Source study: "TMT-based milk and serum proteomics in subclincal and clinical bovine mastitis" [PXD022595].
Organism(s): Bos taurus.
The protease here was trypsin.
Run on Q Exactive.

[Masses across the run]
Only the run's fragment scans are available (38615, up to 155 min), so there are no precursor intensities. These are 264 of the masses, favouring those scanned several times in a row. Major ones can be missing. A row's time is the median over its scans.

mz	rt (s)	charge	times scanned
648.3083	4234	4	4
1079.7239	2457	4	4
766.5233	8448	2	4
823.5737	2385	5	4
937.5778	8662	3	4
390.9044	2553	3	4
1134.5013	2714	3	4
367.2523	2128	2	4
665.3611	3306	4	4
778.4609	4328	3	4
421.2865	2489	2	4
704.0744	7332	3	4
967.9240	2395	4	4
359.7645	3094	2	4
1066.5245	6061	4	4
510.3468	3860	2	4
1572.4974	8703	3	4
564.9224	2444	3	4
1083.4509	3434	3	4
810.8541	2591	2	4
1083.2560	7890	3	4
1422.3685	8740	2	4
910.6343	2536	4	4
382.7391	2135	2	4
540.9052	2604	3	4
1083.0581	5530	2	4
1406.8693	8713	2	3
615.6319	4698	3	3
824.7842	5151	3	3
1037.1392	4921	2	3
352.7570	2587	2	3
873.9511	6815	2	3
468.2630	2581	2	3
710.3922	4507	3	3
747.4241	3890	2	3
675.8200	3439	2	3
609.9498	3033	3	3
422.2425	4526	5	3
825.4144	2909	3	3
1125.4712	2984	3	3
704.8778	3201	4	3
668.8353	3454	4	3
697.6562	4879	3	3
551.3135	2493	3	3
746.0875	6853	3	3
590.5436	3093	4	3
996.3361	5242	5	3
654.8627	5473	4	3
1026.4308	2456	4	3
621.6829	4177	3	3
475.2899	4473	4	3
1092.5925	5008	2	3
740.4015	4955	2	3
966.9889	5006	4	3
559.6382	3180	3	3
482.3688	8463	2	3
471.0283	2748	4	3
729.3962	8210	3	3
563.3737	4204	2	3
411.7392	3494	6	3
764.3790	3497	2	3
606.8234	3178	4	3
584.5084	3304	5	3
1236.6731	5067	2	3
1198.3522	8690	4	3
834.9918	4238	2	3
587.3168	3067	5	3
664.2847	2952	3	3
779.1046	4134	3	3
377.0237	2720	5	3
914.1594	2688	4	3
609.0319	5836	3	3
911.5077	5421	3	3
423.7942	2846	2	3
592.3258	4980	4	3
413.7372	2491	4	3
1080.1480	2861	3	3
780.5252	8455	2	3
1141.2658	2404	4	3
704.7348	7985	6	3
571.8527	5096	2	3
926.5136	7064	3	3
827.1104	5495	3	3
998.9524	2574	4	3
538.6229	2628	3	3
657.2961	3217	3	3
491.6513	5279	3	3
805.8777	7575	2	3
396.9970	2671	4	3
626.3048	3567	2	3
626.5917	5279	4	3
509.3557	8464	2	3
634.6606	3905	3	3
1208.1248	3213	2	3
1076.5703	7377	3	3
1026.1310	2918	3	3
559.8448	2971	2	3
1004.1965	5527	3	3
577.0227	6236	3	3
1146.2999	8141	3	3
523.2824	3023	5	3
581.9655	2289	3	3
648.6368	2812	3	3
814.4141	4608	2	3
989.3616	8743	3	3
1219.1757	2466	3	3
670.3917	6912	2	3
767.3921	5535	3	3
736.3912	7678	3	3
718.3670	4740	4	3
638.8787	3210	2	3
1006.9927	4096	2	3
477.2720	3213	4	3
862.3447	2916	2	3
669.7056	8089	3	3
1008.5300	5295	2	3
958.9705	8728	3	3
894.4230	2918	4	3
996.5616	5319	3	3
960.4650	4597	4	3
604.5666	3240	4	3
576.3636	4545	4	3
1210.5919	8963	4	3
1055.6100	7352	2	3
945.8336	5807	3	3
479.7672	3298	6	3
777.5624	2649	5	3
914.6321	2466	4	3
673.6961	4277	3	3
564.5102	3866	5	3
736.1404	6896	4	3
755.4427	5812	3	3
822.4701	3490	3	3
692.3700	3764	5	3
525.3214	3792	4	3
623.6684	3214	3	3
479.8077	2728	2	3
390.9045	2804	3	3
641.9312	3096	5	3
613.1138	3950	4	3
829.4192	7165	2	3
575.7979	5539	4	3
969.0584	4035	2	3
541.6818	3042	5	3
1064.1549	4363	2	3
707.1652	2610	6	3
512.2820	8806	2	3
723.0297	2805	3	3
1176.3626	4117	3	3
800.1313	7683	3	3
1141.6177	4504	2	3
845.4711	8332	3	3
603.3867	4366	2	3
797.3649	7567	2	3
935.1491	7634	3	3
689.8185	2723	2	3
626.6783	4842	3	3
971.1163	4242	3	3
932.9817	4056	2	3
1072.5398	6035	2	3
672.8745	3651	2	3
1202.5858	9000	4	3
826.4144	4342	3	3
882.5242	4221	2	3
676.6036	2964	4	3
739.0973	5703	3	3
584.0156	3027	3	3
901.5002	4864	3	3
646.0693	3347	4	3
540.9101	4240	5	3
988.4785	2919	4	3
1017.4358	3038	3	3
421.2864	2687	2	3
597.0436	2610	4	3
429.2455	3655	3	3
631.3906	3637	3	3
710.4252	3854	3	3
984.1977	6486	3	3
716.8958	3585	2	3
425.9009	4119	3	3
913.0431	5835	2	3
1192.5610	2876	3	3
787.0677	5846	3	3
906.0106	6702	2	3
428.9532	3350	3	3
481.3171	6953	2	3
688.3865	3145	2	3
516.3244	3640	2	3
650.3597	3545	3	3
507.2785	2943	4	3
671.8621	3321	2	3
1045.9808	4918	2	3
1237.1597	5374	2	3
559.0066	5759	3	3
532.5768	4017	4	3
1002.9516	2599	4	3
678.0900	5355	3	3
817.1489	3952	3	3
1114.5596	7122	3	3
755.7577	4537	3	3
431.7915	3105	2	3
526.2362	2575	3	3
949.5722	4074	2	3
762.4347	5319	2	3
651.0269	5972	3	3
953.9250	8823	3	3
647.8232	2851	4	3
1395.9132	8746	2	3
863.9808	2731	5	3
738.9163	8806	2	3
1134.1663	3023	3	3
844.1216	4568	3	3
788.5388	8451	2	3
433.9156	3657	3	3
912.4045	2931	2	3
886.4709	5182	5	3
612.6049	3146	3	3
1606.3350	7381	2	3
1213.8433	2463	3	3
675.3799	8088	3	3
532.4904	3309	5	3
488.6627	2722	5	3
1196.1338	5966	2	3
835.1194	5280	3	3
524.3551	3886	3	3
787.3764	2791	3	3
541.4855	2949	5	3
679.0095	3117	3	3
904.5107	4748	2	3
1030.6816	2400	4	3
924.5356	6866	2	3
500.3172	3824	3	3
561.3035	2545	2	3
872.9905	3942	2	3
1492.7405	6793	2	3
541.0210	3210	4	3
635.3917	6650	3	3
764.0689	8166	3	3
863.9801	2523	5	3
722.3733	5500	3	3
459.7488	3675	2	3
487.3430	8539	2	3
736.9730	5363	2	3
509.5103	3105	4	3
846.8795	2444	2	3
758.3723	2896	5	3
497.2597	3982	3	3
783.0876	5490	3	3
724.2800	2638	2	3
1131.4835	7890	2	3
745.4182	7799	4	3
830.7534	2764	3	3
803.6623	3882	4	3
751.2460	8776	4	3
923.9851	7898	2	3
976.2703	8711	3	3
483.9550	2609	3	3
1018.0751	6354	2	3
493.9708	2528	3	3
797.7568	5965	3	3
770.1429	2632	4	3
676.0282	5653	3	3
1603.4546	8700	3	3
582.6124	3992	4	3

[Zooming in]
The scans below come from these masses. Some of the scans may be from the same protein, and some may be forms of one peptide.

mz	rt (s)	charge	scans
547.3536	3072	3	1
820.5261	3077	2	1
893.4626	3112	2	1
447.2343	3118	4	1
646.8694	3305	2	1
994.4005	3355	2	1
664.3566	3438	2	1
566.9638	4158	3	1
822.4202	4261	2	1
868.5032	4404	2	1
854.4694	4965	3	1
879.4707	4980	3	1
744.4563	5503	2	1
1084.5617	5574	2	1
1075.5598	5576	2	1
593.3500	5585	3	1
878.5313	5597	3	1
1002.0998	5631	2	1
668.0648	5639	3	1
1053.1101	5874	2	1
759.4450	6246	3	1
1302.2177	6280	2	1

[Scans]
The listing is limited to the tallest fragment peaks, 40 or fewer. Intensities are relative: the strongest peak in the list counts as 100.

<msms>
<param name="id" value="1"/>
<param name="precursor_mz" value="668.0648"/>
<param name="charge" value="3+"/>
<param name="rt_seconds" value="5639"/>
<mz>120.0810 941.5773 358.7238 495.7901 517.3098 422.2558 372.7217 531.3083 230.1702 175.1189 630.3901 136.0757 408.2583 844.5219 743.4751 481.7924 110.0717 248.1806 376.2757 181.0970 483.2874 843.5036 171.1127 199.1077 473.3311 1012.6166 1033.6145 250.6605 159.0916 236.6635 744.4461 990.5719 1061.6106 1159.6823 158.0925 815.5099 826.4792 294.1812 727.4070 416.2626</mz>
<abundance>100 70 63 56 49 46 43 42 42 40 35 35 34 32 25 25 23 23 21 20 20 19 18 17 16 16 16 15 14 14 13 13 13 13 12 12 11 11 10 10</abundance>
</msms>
Top hit: [+229.1629]-RNPFVFAPTLLTVAAR
Match probability: 99%
Protein: Afamin (AFM, G3MYZ3)
Fragment ions: 175.12 y1, 416.26 y4, 517.31 y5, 630.39 y6, 743.48 y7, 844.52 y8, 941.58 y9, 1012.62 y10, 1159.68 y11, 250.66 b2²⁺, 372.72 b4²⁺, 843.50 b5, 422.26 b5²⁺, 990.57 b6, 495.79 b6²⁺, 1061.61 b7, 531.31 b7²⁺, 158.09 y1-NH3, 483.29 b2-NH3, 727.41 b4-NH3, 826.48 b5-NH3, 815.51 a5, 1033.61 a7, 171.11 internal-VA, 181.10 internal-PT-H2O, 199.11 internal-PT, 120.08 immonium F, 230.17 whole tag

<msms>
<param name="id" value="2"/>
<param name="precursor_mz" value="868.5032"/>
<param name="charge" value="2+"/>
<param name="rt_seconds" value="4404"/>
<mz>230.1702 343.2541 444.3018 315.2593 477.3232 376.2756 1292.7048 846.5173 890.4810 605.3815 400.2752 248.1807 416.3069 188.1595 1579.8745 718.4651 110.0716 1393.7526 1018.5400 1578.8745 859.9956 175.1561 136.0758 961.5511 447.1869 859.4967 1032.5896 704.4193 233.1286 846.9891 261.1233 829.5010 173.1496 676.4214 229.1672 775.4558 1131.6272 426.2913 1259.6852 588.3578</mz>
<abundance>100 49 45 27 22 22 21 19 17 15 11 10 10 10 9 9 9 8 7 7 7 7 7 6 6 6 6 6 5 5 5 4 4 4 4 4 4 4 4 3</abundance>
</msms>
Top hit: [+229.1629]-LTPYADQLQTK[+229.1629]
Match probability: 99%
Protein: Apolipoprotein A-IV (APOA4, Q32PJ2)
Fragment ions: 376.28 y1, 477.32 y2, 605.38 y3, 718.47 y4, 846.52 y5, 961.55 y6, 1032.59 y7, 1292.70 y9, 1393.75 y10, 343.25 b1, 444.30 b2, 704.42 b4, 775.46 b5, 890.48 b6, 1018.54 b7, 1131.63 b8, 1259.69 b9, 588.36 y3-NH3, 829.50 y5-NH3, 426.29 b2-H2O, 315.26 a1, 416.31 a2, 676.42 a4, 859.50 prec-H2O²⁺, 860.00 prec-NH3²⁺, 233.13 internal-PY-CO, 261.12 internal-PY, 447.19 internal-PYAD, 136.08 immonium Y, 230.17 whole tag

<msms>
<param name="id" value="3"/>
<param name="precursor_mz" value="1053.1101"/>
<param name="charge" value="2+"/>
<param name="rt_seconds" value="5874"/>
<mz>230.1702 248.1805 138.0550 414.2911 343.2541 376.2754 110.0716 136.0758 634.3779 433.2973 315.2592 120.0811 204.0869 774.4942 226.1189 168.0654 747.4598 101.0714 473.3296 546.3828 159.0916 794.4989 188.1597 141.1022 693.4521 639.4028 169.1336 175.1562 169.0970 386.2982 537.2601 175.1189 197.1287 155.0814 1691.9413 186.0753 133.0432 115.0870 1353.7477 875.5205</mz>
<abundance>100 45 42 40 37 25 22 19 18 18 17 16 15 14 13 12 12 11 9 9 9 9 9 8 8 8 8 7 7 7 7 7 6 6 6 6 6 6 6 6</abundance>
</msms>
Top hit: [+229.1629]-LAPQLSTEELTFLGK[+229.1629]
Match probability: 90%
Protein: Afamin (AFM, G3MYZ3)
Fragment ions: 376.28 y1, 433.30 y2, 546.38 y3, 693.45 y4, 794.50 y5, 1353.75 y10, 1691.94 y13, 343.25 b1, 414.29 b2, 639.40 b4, 315.26 a1, 386.30 a2, 101.07 immonium Q, 120.08 immonium F, 230.17 whole tag

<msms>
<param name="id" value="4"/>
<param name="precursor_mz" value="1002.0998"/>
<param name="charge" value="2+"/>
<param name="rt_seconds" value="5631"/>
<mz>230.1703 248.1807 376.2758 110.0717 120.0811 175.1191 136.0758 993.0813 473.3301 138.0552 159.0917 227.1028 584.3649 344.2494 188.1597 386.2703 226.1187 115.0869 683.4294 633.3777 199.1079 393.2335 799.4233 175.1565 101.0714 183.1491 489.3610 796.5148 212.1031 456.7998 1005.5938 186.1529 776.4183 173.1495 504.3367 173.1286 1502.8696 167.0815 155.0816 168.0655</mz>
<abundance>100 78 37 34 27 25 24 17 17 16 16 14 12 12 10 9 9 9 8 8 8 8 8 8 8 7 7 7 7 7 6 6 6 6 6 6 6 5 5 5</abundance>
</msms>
Top hit: [+229.1629]-RNPFVFAPTLLTVAAR isolated at M+1
Match probability: 60%
Protein: Afamin (AFM, G3MYZ3), if the peptide is right
Fragment ions: 175.12 y1, 1502.87 y14, 386.27 b1, 993.08 prec-NH3²⁺, 120.08 immonium F, 230.17 whole tag

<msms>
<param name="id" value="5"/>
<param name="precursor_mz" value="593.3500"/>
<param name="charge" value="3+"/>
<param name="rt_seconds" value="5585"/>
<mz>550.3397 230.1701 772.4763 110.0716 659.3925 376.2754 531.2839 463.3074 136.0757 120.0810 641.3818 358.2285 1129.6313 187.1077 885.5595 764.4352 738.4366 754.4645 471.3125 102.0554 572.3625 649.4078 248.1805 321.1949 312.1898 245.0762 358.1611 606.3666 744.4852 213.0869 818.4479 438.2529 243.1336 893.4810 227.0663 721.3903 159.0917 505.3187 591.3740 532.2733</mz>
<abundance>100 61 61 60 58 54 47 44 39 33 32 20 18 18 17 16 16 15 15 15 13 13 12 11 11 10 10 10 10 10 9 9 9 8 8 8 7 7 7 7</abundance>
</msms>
Top hit: [+229.1629]-QLTSLLEDVSSK[+229.1629]
Match probability: 99%
Protein: Afamin (AFM, G3MYZ3)
Fragment ions: 376.28 y1, 463.31 y2, 550.34 y3, 649.41 y4, 764.44 y5, 893.48 y6, 358.23 b1, 471.31 b2, 572.36 b3, 659.39 b4, 772.48 b5, 885.56 b6, 1129.63 b8, 641.38 b4-H2O, 754.46 b5-H2O, 744.49 a5, 187.11 internal-VS, 227.07 internal-ED-H2O, 243.13 internal-LE, 245.08 internal-ED, 358.16 internal-LED, 102.06 immonium E, 230.17 whole tag

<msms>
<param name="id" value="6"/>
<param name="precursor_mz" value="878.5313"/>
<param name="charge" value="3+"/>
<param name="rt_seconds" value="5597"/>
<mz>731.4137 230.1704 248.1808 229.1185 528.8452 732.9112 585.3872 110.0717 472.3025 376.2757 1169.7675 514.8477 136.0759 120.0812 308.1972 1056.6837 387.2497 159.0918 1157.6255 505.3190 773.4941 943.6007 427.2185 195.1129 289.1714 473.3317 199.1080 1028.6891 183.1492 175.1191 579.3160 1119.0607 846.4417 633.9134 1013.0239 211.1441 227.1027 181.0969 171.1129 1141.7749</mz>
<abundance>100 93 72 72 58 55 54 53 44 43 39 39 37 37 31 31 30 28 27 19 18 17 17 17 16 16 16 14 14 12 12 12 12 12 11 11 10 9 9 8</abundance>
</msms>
Top hit: [+229.1629]-K[+229.1629]ADIGLLPPLPTLDPEEK[+229.1629]
Match probability: 99%
Protein: Afamin (AFM, G3MYZ3)
Fragment ions: 376.28 y1, 505.32 y2, 731.41 y4, 846.44 y5, 1157.63 y8, 579.32 y8²⁺, 732.91 y11²⁺, 773.49 b3, 387.25 b3²⁺, 943.60 b5, 472.30 b5²⁺, 1056.68 b6, 528.85 b6²⁺, 1169.77 b7, 585.39 b7²⁺, 633.91 b8²⁺, 1028.69 a6, 1141.77 a7, 171.11 internal-IG, 181.10 internal-PT-H2O, 183.15 internal-LP-CO, 195.11 internal-PP, 199.11 internal-PT, 211.14 internal-LP, 227.10 internal-PE, 229.12 internal-DI, 308.20 internal-LPP, 427.22 internal-PTLD, 230.17 whole tag

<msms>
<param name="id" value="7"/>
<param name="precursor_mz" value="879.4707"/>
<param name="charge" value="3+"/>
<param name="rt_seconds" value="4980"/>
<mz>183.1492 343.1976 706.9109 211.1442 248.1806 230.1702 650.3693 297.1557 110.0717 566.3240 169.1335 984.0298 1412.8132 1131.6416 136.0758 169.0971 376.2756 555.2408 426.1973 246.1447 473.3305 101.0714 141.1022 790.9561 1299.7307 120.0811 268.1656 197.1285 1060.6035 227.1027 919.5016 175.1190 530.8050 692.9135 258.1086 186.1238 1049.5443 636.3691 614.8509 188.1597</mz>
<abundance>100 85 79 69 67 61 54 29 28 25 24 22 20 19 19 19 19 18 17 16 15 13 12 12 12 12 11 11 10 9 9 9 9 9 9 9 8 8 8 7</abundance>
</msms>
Top hit: [+229.1629]-EK[+229.1629]ESQAPALPAQEEMPVPLGG
Match probability: 99%
Protein: Apolipoprotein A-IV (APOA4, Q32PJ2)
Fragment ions: 246.14 y3, 343.20 y4, 1060.60 b5, 530.81 b5²⁺, 1131.64 b6, 566.32 b6²⁺, 614.85 b7²⁺, 1299.73 b8, 650.37 b8²⁺, 1412.81 b9, 706.91 b9²⁺, 790.96 b11²⁺, 919.50 b13²⁺, 984.03 b14²⁺, 1049.54 b15²⁺, 268.17 internal-PLG, 297.16 internal-QAP, 426.20 internal-PAQE, 555.24 internal-PAQEE, 101.07 immonium Q, 230.17 whole tag

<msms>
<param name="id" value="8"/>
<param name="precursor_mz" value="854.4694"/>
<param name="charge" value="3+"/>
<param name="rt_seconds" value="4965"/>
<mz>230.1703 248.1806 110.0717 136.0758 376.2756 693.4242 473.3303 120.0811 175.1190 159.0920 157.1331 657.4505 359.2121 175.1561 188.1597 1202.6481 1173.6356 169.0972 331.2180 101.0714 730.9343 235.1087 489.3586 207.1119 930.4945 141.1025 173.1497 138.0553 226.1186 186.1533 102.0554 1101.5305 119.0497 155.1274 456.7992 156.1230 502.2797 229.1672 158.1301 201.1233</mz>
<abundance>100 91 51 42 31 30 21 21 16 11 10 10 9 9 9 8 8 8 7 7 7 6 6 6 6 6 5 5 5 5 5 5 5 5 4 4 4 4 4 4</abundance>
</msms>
Top hit: [+229.1629]-GSQLGNAEDLQK[+229.1629]SLAELSSR
Match probability: 60%
Protein: Apolipoprotein A-IV (APOA4, Q32PJ2), if the peptide is right
Fragment ions: 175.12 y1, 730.93 y11²⁺, 502.28 b3, 1101.53 b9, 101.07 immonium Q, 102.06 immonium E, 230.17 whole tag

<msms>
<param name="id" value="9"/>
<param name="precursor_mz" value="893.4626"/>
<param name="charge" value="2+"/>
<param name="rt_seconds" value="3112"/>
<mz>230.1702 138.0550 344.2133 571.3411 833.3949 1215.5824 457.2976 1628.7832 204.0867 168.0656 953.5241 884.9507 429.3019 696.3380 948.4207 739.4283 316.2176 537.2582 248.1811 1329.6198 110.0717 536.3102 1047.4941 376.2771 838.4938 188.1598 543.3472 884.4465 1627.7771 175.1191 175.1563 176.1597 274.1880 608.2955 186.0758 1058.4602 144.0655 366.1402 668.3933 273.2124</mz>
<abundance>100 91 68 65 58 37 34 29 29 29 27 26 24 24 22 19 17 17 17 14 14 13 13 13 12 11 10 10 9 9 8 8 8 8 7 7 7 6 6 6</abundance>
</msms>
Top hit: [+229.1629]-NINPAVDHC[+57.0215]C[+57.0215]K[+229.1629]
Match probability: 99%
Protein: Afamin (AFM, G3MYZ3)
Fragment ions: 376.28 y1, 536.31 y2, 696.34 y3, 833.39 y4, 948.42 y5, 1047.49 y6, 1215.58 y8, 608.30 y8²⁺, 1329.62 y9, 344.21 b1, 457.30 b2, 571.34 b3, 668.39 b4, 739.43 b5, 838.49 b6, 953.52 b7, 316.22 a1, 429.30 a2, 543.35 a3, 884.45 prec-H2O²⁺, 884.95 prec-NH3²⁺, 110.07 immonium H, 230.17 whole tag

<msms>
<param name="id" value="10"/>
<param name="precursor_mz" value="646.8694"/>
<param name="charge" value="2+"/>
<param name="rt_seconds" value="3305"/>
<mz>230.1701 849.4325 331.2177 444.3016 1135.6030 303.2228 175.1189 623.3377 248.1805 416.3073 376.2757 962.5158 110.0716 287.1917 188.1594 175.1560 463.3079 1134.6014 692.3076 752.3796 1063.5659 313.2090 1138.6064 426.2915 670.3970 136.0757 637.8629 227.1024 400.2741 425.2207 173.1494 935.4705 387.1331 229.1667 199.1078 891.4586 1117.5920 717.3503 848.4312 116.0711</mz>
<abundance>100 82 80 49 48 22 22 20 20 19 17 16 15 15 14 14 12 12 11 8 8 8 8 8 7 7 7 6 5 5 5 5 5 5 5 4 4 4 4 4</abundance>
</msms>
Top hit: [+229.1629]-TLPEC[+57.0215]SK[+229.1629]
Match probability: 99%
Protein: Afamin (AFM, G3MYZ3)
Fragment ions: 376.28 y1, 463.31 y2, 623.34 y3, 752.38 y4, 849.43 y5, 425.22 y5²⁺, 962.52 y6, 331.22 b1, 444.30 b2, 670.40 b4, 426.29 b2-H2O, 303.22 a1, 416.31 a2, 637.86 prec-H2O²⁺, 199.11 internal-PE-CO, 227.10 internal-PE, 387.13 internal-PEC[+57.0215], 230.17 whole tag

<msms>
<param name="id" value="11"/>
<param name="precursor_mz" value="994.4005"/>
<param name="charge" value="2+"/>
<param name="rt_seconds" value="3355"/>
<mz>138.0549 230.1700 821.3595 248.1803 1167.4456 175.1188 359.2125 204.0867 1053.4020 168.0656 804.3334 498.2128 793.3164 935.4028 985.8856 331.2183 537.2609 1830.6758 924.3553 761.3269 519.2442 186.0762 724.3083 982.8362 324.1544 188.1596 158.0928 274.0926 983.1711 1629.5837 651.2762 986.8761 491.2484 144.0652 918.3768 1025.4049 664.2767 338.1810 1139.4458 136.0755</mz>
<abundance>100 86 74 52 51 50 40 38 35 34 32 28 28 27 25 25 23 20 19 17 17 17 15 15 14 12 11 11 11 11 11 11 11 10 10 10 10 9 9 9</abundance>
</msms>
Top hit: [+229.1629]-EC[+57.0215]C[+57.0215]NMENPPEC[+57.0215]YR
Match probability: 99%
Protein: Afamin (AFM, G3MYZ3)
Fragment ions: 175.12 y1, 338.18 y2, 498.21 y3, 724.31 y5, 821.36 y6, 935.40 y7, 1629.58 y12, 359.21 b1, 519.24 b2, 793.32 b4, 924.36 b5, 1053.40 b6, 1167.45 b7, 158.09 y1-NH3, 804.33 y6-NH3, 918.38 y7-NH3, 331.22 a1, 491.25 a2, 651.28 a3, 1025.40 a6, 1139.45 a7, 985.89 prec-NH3²⁺, 324.15 internal-PPE, 136.08 immonium Y, 230.17 whole tag

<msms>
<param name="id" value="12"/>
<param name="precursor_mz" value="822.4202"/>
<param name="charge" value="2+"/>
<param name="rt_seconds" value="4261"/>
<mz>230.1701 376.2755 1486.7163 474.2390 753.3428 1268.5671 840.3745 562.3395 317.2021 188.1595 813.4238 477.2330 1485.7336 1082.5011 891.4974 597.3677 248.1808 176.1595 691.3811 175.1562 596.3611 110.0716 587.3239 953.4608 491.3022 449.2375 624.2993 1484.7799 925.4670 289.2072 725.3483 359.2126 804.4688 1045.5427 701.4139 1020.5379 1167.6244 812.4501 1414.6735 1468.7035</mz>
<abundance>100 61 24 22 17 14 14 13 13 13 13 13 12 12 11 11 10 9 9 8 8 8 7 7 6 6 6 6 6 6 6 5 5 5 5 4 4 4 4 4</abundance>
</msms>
Top hit: [+229.1629]-SC[+57.0215]FESLEADK[+229.1629]
Match probability: 99%
Protein: Afamin (AFM, G3MYZ3)
Fragment ions: 376.28 y1, 491.30 y2, 562.34 y3, 691.38 y4, 804.47 y5, 891.50 y6, 1020.54 y7, 317.20 b1, 477.23 b2, 624.30 b3, 753.34 b4, 840.37 b5, 953.46 b6, 1082.50 b7, 1268.57 b9, 289.21 a1, 449.24 a2, 725.35 a4, 925.47 a6, 230.17 whole tag

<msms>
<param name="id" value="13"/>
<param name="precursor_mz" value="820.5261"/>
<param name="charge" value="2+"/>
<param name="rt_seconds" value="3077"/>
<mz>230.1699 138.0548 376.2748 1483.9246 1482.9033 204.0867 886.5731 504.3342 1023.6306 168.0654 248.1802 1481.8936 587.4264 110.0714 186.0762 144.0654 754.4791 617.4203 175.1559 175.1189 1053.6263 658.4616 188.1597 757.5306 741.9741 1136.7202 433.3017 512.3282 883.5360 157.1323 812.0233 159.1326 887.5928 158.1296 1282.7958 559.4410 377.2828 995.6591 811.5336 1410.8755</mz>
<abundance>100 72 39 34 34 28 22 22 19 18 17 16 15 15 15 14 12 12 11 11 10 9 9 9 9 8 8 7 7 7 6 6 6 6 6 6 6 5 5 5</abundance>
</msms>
Top hit: [+229.1629]-K[+229.1629]AVEHIQK[+229.1629]
Match probability: 99%
Protein: Apolipoprotein A-IV (APOA4, Q32PJ2)
Fragment ions: 376.27 y1, 504.33 y2, 617.42 y3, 754.48 y4, 883.54 y5, 1053.63 y7, 587.43 b1, 658.46 b2, 757.53 b3, 886.57 b4, 1023.63 b5, 512.33 b5²⁺, 1136.72 b6, 559.44 a1, 811.53 prec-H2O²⁺, 812.02 prec-NH3²⁺, 110.07 immonium H, 230.17 whole tag

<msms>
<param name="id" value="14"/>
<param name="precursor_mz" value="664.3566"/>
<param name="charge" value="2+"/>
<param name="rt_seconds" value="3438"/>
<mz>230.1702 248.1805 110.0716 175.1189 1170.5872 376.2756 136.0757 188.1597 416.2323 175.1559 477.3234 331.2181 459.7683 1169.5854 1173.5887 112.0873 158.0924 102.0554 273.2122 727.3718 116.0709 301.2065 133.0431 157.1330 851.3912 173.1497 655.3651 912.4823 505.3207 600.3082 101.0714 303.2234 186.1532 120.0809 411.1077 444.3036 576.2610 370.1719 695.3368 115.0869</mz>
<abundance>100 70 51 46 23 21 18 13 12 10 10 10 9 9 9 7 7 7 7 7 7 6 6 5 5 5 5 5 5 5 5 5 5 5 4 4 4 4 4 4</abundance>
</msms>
Top hit: [+229.1629]-AN[+0.9840]C[+57.0215]FQTK[+229.1629]
Match probability: 75%
Protein: Afamin (AFM, G3MYZ3), if the peptide is right
Fragment ions: 376.28 y1, 477.32 y2, 912.48 y5, 301.21 b1, 416.23 b2, 576.26 b3, 851.39 b5, 273.21 a1, 101.07 immonium Q, 120.08 immonium F, 133.04 immonium C(cam), 230.17 whole tag

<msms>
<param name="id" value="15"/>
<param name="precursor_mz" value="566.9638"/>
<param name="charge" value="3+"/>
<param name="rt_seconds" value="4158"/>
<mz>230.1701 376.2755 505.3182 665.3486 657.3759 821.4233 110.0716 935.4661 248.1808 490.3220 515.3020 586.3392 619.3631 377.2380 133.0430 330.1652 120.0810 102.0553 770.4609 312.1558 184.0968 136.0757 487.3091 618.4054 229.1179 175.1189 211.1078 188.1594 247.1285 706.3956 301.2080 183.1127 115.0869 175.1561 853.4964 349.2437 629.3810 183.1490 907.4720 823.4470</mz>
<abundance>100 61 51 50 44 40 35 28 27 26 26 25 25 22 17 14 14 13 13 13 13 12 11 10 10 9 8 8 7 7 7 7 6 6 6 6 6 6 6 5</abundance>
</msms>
Top hit: [+229.1629]-FIESDNVC[+57.0215]EK[+229.1629]
Match probability: 99%
Protein: Afamin (AFM, G3MYZ3)
Fragment ions: 376.28 y1, 505.32 y2, 665.35 y3, 377.24 b1, 490.32 b2, 619.36 b3, 706.40 b4, 821.42 b5, 935.47 b6, 487.31 y2-H2O, 349.24 a1, 907.47 a6, 312.16 internal-IES-H2O, 330.17 internal-IES, 102.06 immonium E, 120.08 immonium F, 133.04 immonium C(cam), 230.17 whole tag

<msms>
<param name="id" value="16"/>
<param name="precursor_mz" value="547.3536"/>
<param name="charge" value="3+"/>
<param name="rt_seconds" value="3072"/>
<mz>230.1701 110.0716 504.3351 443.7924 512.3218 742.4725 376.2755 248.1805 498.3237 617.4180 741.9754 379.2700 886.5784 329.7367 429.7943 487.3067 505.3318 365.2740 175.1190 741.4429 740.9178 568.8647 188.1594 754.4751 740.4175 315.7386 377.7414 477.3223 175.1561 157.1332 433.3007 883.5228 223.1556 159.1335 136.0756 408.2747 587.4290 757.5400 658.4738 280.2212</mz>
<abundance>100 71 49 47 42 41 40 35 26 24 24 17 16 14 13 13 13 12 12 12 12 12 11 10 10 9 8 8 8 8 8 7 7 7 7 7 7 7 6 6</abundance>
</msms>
Same neutral mass as scan 13, in a different charge state and at about the same time. Recurring here: that scan's b3, b4, b5²⁺, y1, y2, y3, y4 and y5.
Top hit: [+229.1629]-K[+229.1629]AVEHIQK[+229.1629]
Match probability: 99%
Protein: Apolipoprotein A-IV (APOA4, Q32PJ2)
Fragment ions: 376.28 y1, 504.34 y2, 617.42 y3, 754.48 y4, 377.74 y4²⁺, 883.52 y5, 587.43 b1, 658.47 b2, 329.74 b2²⁺, 757.54 b3, 379.27 b3²⁺, 886.58 b4, 443.79 b4²⁺, 512.32 b5²⁺, 568.86 b6²⁺, 487.31 y2-NH3, 110.07 immonium H, 230.17 whole tag

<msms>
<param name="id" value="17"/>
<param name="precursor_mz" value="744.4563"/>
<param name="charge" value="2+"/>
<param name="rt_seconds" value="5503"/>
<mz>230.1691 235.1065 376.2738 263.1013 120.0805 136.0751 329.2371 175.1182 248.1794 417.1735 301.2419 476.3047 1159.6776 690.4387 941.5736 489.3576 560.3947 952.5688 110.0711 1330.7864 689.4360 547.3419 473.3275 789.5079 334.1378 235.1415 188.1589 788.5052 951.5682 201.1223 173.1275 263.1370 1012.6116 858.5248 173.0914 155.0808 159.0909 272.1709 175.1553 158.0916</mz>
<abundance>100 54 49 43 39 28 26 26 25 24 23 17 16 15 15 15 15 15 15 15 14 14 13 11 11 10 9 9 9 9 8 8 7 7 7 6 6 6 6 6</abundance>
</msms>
Compared with scan 1, this peptide measures about 514.27 Da lighter. Recurring here: that scan's y1, y9, y10 and y11. Shifted by that mass: that scan's b5 to 329.24 (b1 here), b6 to 476.30 (b2 here), b7 to 547.34 (b3 here).
Top hit: [+229.1629]-VFAPTLLTVAAR
Match probability: 80%
Protein: Afamin (AFM, G3MYZ3), if the peptide is right
Fragment ions: 175.12 y1, 941.57 y9, 1012.61 y10, 1159.68 y11, 329.24 b1, 476.30 b2, 547.34 b3, 858.52 b6, 158.09 y1-NH3, 301.24 a1, 120.08 immonium F, 230.17 whole tag

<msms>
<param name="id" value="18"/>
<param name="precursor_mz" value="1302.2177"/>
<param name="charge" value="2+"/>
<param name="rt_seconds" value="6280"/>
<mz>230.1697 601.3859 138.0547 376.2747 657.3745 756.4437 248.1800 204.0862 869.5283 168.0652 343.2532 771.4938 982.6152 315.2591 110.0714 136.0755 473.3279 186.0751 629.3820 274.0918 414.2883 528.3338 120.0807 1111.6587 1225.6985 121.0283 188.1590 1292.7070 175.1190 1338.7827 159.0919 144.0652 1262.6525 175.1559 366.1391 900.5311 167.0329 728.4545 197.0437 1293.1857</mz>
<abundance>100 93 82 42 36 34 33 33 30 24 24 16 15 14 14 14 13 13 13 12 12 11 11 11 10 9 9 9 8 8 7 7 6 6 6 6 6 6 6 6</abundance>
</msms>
Top hit: [+229.1629]-LANEVLLENIC[+57.0215]AMEGLPQK[+229.1629] isolated at M+3
Match probability: 99%
Protein: Afamin (AFM, G3MYZ3)
Fragment ions: 376.27 y1, 601.39 y3, 771.49 y5, 900.53 y6, 1262.65 y9, 343.25 b1, 414.29 b2, 528.33 b3, 657.37 b4, 756.44 b5, 869.53 b6, 982.62 b7, 1111.66 b8, 1225.70 b9, 1338.78 b10, 315.26 a1, 629.38 a4, 728.45 a5, 230.17 whole tag

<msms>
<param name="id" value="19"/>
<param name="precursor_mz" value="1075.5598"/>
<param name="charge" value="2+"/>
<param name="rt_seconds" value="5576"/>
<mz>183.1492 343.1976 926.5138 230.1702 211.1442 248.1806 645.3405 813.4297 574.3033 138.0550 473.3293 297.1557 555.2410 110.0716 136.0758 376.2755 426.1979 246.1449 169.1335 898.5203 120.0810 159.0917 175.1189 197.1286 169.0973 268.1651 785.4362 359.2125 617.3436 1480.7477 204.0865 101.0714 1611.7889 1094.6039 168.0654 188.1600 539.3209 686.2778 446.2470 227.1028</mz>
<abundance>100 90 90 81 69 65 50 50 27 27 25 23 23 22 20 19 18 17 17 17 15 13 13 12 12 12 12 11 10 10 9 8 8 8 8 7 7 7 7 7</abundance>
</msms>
Relative to scan 7, this peptide measures about 486.29 Da lighter. Shared peaks include that scan's y3 and y4. Moved by the same mass: scan 7's b8 to 813.43 (b6 here), b9 to 926.51 (b7 here).
Top hit: [+229.1629]-ESQAPALPAQEEMPVPLGG
Match probability: 90%
Protein: Apolipoprotein A-IV (APOA4, Q32PJ2)
Fragment ions: 246.14 y3, 343.20 y4, 539.32 y6, 359.21 b1, 446.25 b2, 574.30 b3, 645.34 b4, 813.43 b6, 926.51 b7, 1094.60 b9, 1480.75 b12, 1611.79 b13, 617.34 a4, 785.44 a6, 898.52 a7, 268.17 internal-PLG, 297.16 internal-QAP, 426.20 internal-PAQE, 555.24 internal-PAQEE, 686.28 internal-PAQEEM, 101.07 immonium Q, 230.17 whole tag

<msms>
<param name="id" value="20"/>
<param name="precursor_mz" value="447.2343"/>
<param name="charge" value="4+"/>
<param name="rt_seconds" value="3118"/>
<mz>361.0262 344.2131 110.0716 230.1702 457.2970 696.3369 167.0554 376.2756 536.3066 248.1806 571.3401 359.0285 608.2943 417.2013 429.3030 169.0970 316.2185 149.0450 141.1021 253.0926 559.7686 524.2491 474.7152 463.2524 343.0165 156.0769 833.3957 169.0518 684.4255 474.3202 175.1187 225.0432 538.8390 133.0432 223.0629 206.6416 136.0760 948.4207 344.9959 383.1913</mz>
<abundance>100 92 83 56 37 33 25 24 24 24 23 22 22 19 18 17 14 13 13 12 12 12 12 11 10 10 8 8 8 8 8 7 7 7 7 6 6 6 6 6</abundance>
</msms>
Same neutral mass as scan 9, at another charge and at about the same time. Shared peaks include that scan's b2, b3, y1, y2, y3, y4, y5 and y8²⁺.
Top hit: [+229.1629]-NINPAVDHC[+57.0215]C[+57.0215]K[+229.1629]
Match probability: 99%
Protein: Afamin (AFM, G3MYZ3)
Fragment ions: 376.28 y1, 536.31 y2, 696.34 y3, 833.40 y4, 417.20 y4²⁺, 948.42 y5, 474.72 y5²⁺, 524.25 y6²⁺, 559.77 y7²⁺, 608.29 y8²⁺, 344.21 b1, 457.30 b2, 571.34 b3, 316.22 a1, 429.30 a2, 141.10 internal-PA-CO, 169.10 internal-PA, 253.09 internal-DH, 383.19 internal-PAVD, 110.07 immonium H, 133.04 immonium C(cam), 230.17 whole tag

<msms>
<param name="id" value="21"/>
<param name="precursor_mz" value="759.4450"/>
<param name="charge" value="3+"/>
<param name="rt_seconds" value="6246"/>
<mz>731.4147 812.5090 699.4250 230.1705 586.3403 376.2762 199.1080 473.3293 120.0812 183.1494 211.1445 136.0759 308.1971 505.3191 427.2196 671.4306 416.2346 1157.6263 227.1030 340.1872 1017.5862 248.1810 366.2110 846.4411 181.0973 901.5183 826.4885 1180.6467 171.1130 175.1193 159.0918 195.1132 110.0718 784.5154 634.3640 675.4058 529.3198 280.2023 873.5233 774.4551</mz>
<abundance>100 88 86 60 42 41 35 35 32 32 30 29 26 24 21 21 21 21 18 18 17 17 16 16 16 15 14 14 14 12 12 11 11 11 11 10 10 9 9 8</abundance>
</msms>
Relative to scan 6, this peptide measures about 357.26 Da lighter. The peaks in common include scan 6's y1, y2, y4, y5 and y8. Moved by the same mass: that scan's b3 to 416.23 (b2 here), b5 to 586.34 (b4 here), b6 to 699.43 (b5 here), b7 to 812.51 (b6 here).
Top hit: [+229.1629]-ADIGLLPPLPTLDPEEK[+229.1629]
Match probability: 99%
Protein: Afamin (AFM, G3MYZ3)
Fragment ions: 376.28 y1, 505.32 y2, 634.36 y3, 731.41 y4, 366.21 y4²⁺, 846.44 y5, 1157.63 y8, 416.23 b2, 529.32 b3, 586.34 b4, 699.43 b5, 812.51 b6, 671.43 a5, 784.52 a6, 171.11 internal-IG, 181.10 internal-PT-H2O, 183.15 internal-LP-CO, 195.11 internal-PP, 199.11 internal-PT, 211.14 internal-LP, 227.10 internal-PE, 308.20 internal-LPP, 427.22 internal-PTLD, 230.17 whole tag

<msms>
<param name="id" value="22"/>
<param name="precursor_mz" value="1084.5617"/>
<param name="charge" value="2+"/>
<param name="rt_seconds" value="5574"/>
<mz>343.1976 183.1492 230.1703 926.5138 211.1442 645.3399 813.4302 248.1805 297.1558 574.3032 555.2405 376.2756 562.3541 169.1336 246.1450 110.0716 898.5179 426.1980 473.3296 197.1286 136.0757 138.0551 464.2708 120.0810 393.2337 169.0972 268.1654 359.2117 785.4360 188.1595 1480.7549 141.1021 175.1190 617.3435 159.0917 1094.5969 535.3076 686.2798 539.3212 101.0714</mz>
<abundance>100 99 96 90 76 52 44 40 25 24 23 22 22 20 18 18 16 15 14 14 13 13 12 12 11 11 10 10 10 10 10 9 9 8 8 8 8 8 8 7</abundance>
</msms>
Top hit: [+229.1629]-ESQAPALPAQEEM[+15.9949]PVPLGG isolated at M+2
Match probability: 98%
Protein: Apolipoprotein A-IV (APOA4, Q32PJ2)
Fragment ions: 246.15 y3, 343.20 y4, 539.32 y6, 359.21 b1, 574.30 b3, 645.34 b4, 813.43 b6, 926.51 b7, 1094.60 b9, 1480.75 b12, 617.34 a4, 785.44 a6, 898.52 a7, 268.17 internal-PLG, 297.16 internal-QAP, 426.20 internal-PAQE, 555.24 internal-PAQEE, 101.07 immonium Q, 230.17 whole tag

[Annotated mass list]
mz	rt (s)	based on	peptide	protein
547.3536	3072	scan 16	[+229.1629]-K[+229.1629]AVEHIQK[+229.1629]	APOA4
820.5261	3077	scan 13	[+229.1629]-K[+229.1629]AVEHIQK[+229.1629]	APOA4
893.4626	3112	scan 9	[+229.1629]-NINPAVDHC[+57.0215]C[+57.0215]K[+229.1629]	AFM
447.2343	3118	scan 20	[+229.1629]-NINPAVDHC[+57.0215]C[+57.0215]K[+229.1629]	AFM
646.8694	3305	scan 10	[+229.1629]-TLPEC[+57.0215]SK[+229.1629]	AFM
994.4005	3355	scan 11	[+229.1629]-EC[+57.0215]C[+57.0215]NMENPPEC[+57.0215]YR	AFM
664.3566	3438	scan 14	[+229.1629]-AN[+0.9840]C[+57.0215]FQTK[+229.1629] (uncertain)	AFM, if the peptide is right
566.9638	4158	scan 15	[+229.1629]-FIESDNVC[+57.0215]EK[+229.1629]	AFM
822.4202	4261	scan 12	[+229.1629]-SC[+57.0215]FESLEADK[+229.1629]	AFM
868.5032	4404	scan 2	[+229.1629]-LTPYADQLQTK[+229.1629]	APOA4
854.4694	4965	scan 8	[+229.1629]-GSQLGNAEDLQK[+229.1629]SLAELSSR (uncertain)	APOA4, if the peptide is right
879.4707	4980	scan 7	[+229.1629]-EK[+229.1629]ESQAPALPAQEEMPVPLGG	APOA4
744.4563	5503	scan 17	[+229.1629]-VFAPTLLTVAAR (uncertain)	AFM, if the peptide is right
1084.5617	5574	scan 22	[+229.1629]-ESQAPALPAQEEM[+15.9949]PVPLGG isolated at M+2	APOA4
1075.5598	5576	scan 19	[+229.1629]-ESQAPALPAQEEMPVPLGG	APOA4
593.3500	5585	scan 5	[+229.1629]-QLTSLLEDVSSK[+229.1629]	AFM
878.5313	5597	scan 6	[+229.1629]-K[+229.1629]ADIGLLPPLPTLDPEEK[+229.1629]	AFM
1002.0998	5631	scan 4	[+229.1629]-RNPFVFAPTLLTVAAR isolated at M+1 (uncertain)	AFM, if the peptide is right
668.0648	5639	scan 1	[+229.1629]-RNPFVFAPTLLTVAAR	AFM
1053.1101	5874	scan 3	[+229.1629]-LAPQLSTEELTFLGK[+229.1629]	AFM
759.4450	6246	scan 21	[+229.1629]-ADIGLLPPLPTLDPEEK[+229.1629]	AFM
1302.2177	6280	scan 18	[+229.1629]-LANEVLLENIC[+57.0215]AMEGLPQK[+229.1629] isolated at M+3	AFM

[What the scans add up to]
- Scans 1, 3, 5, 6, 9, 10, 11, 12, 15, 18, 20 and 21: 11 peptides of Afamin (AFM, G3MYZ3). These scans cover residues 82-107, 130-147, 169-184, 254-265, 333-342, 383-395, 438-452, 490-500 and 508-517 of its 604 residues. Scans 4, 14 and 17 may belong here too.
- Scans 2, 7, 13, 16, 19 and 22: 4 peptides of Apolipoprotein A-IV (APOA4, Q32PJ2). These scans cover residues 44-51, 201-211 and 360-380 of its 380 residues. Scan 8 may belong here too.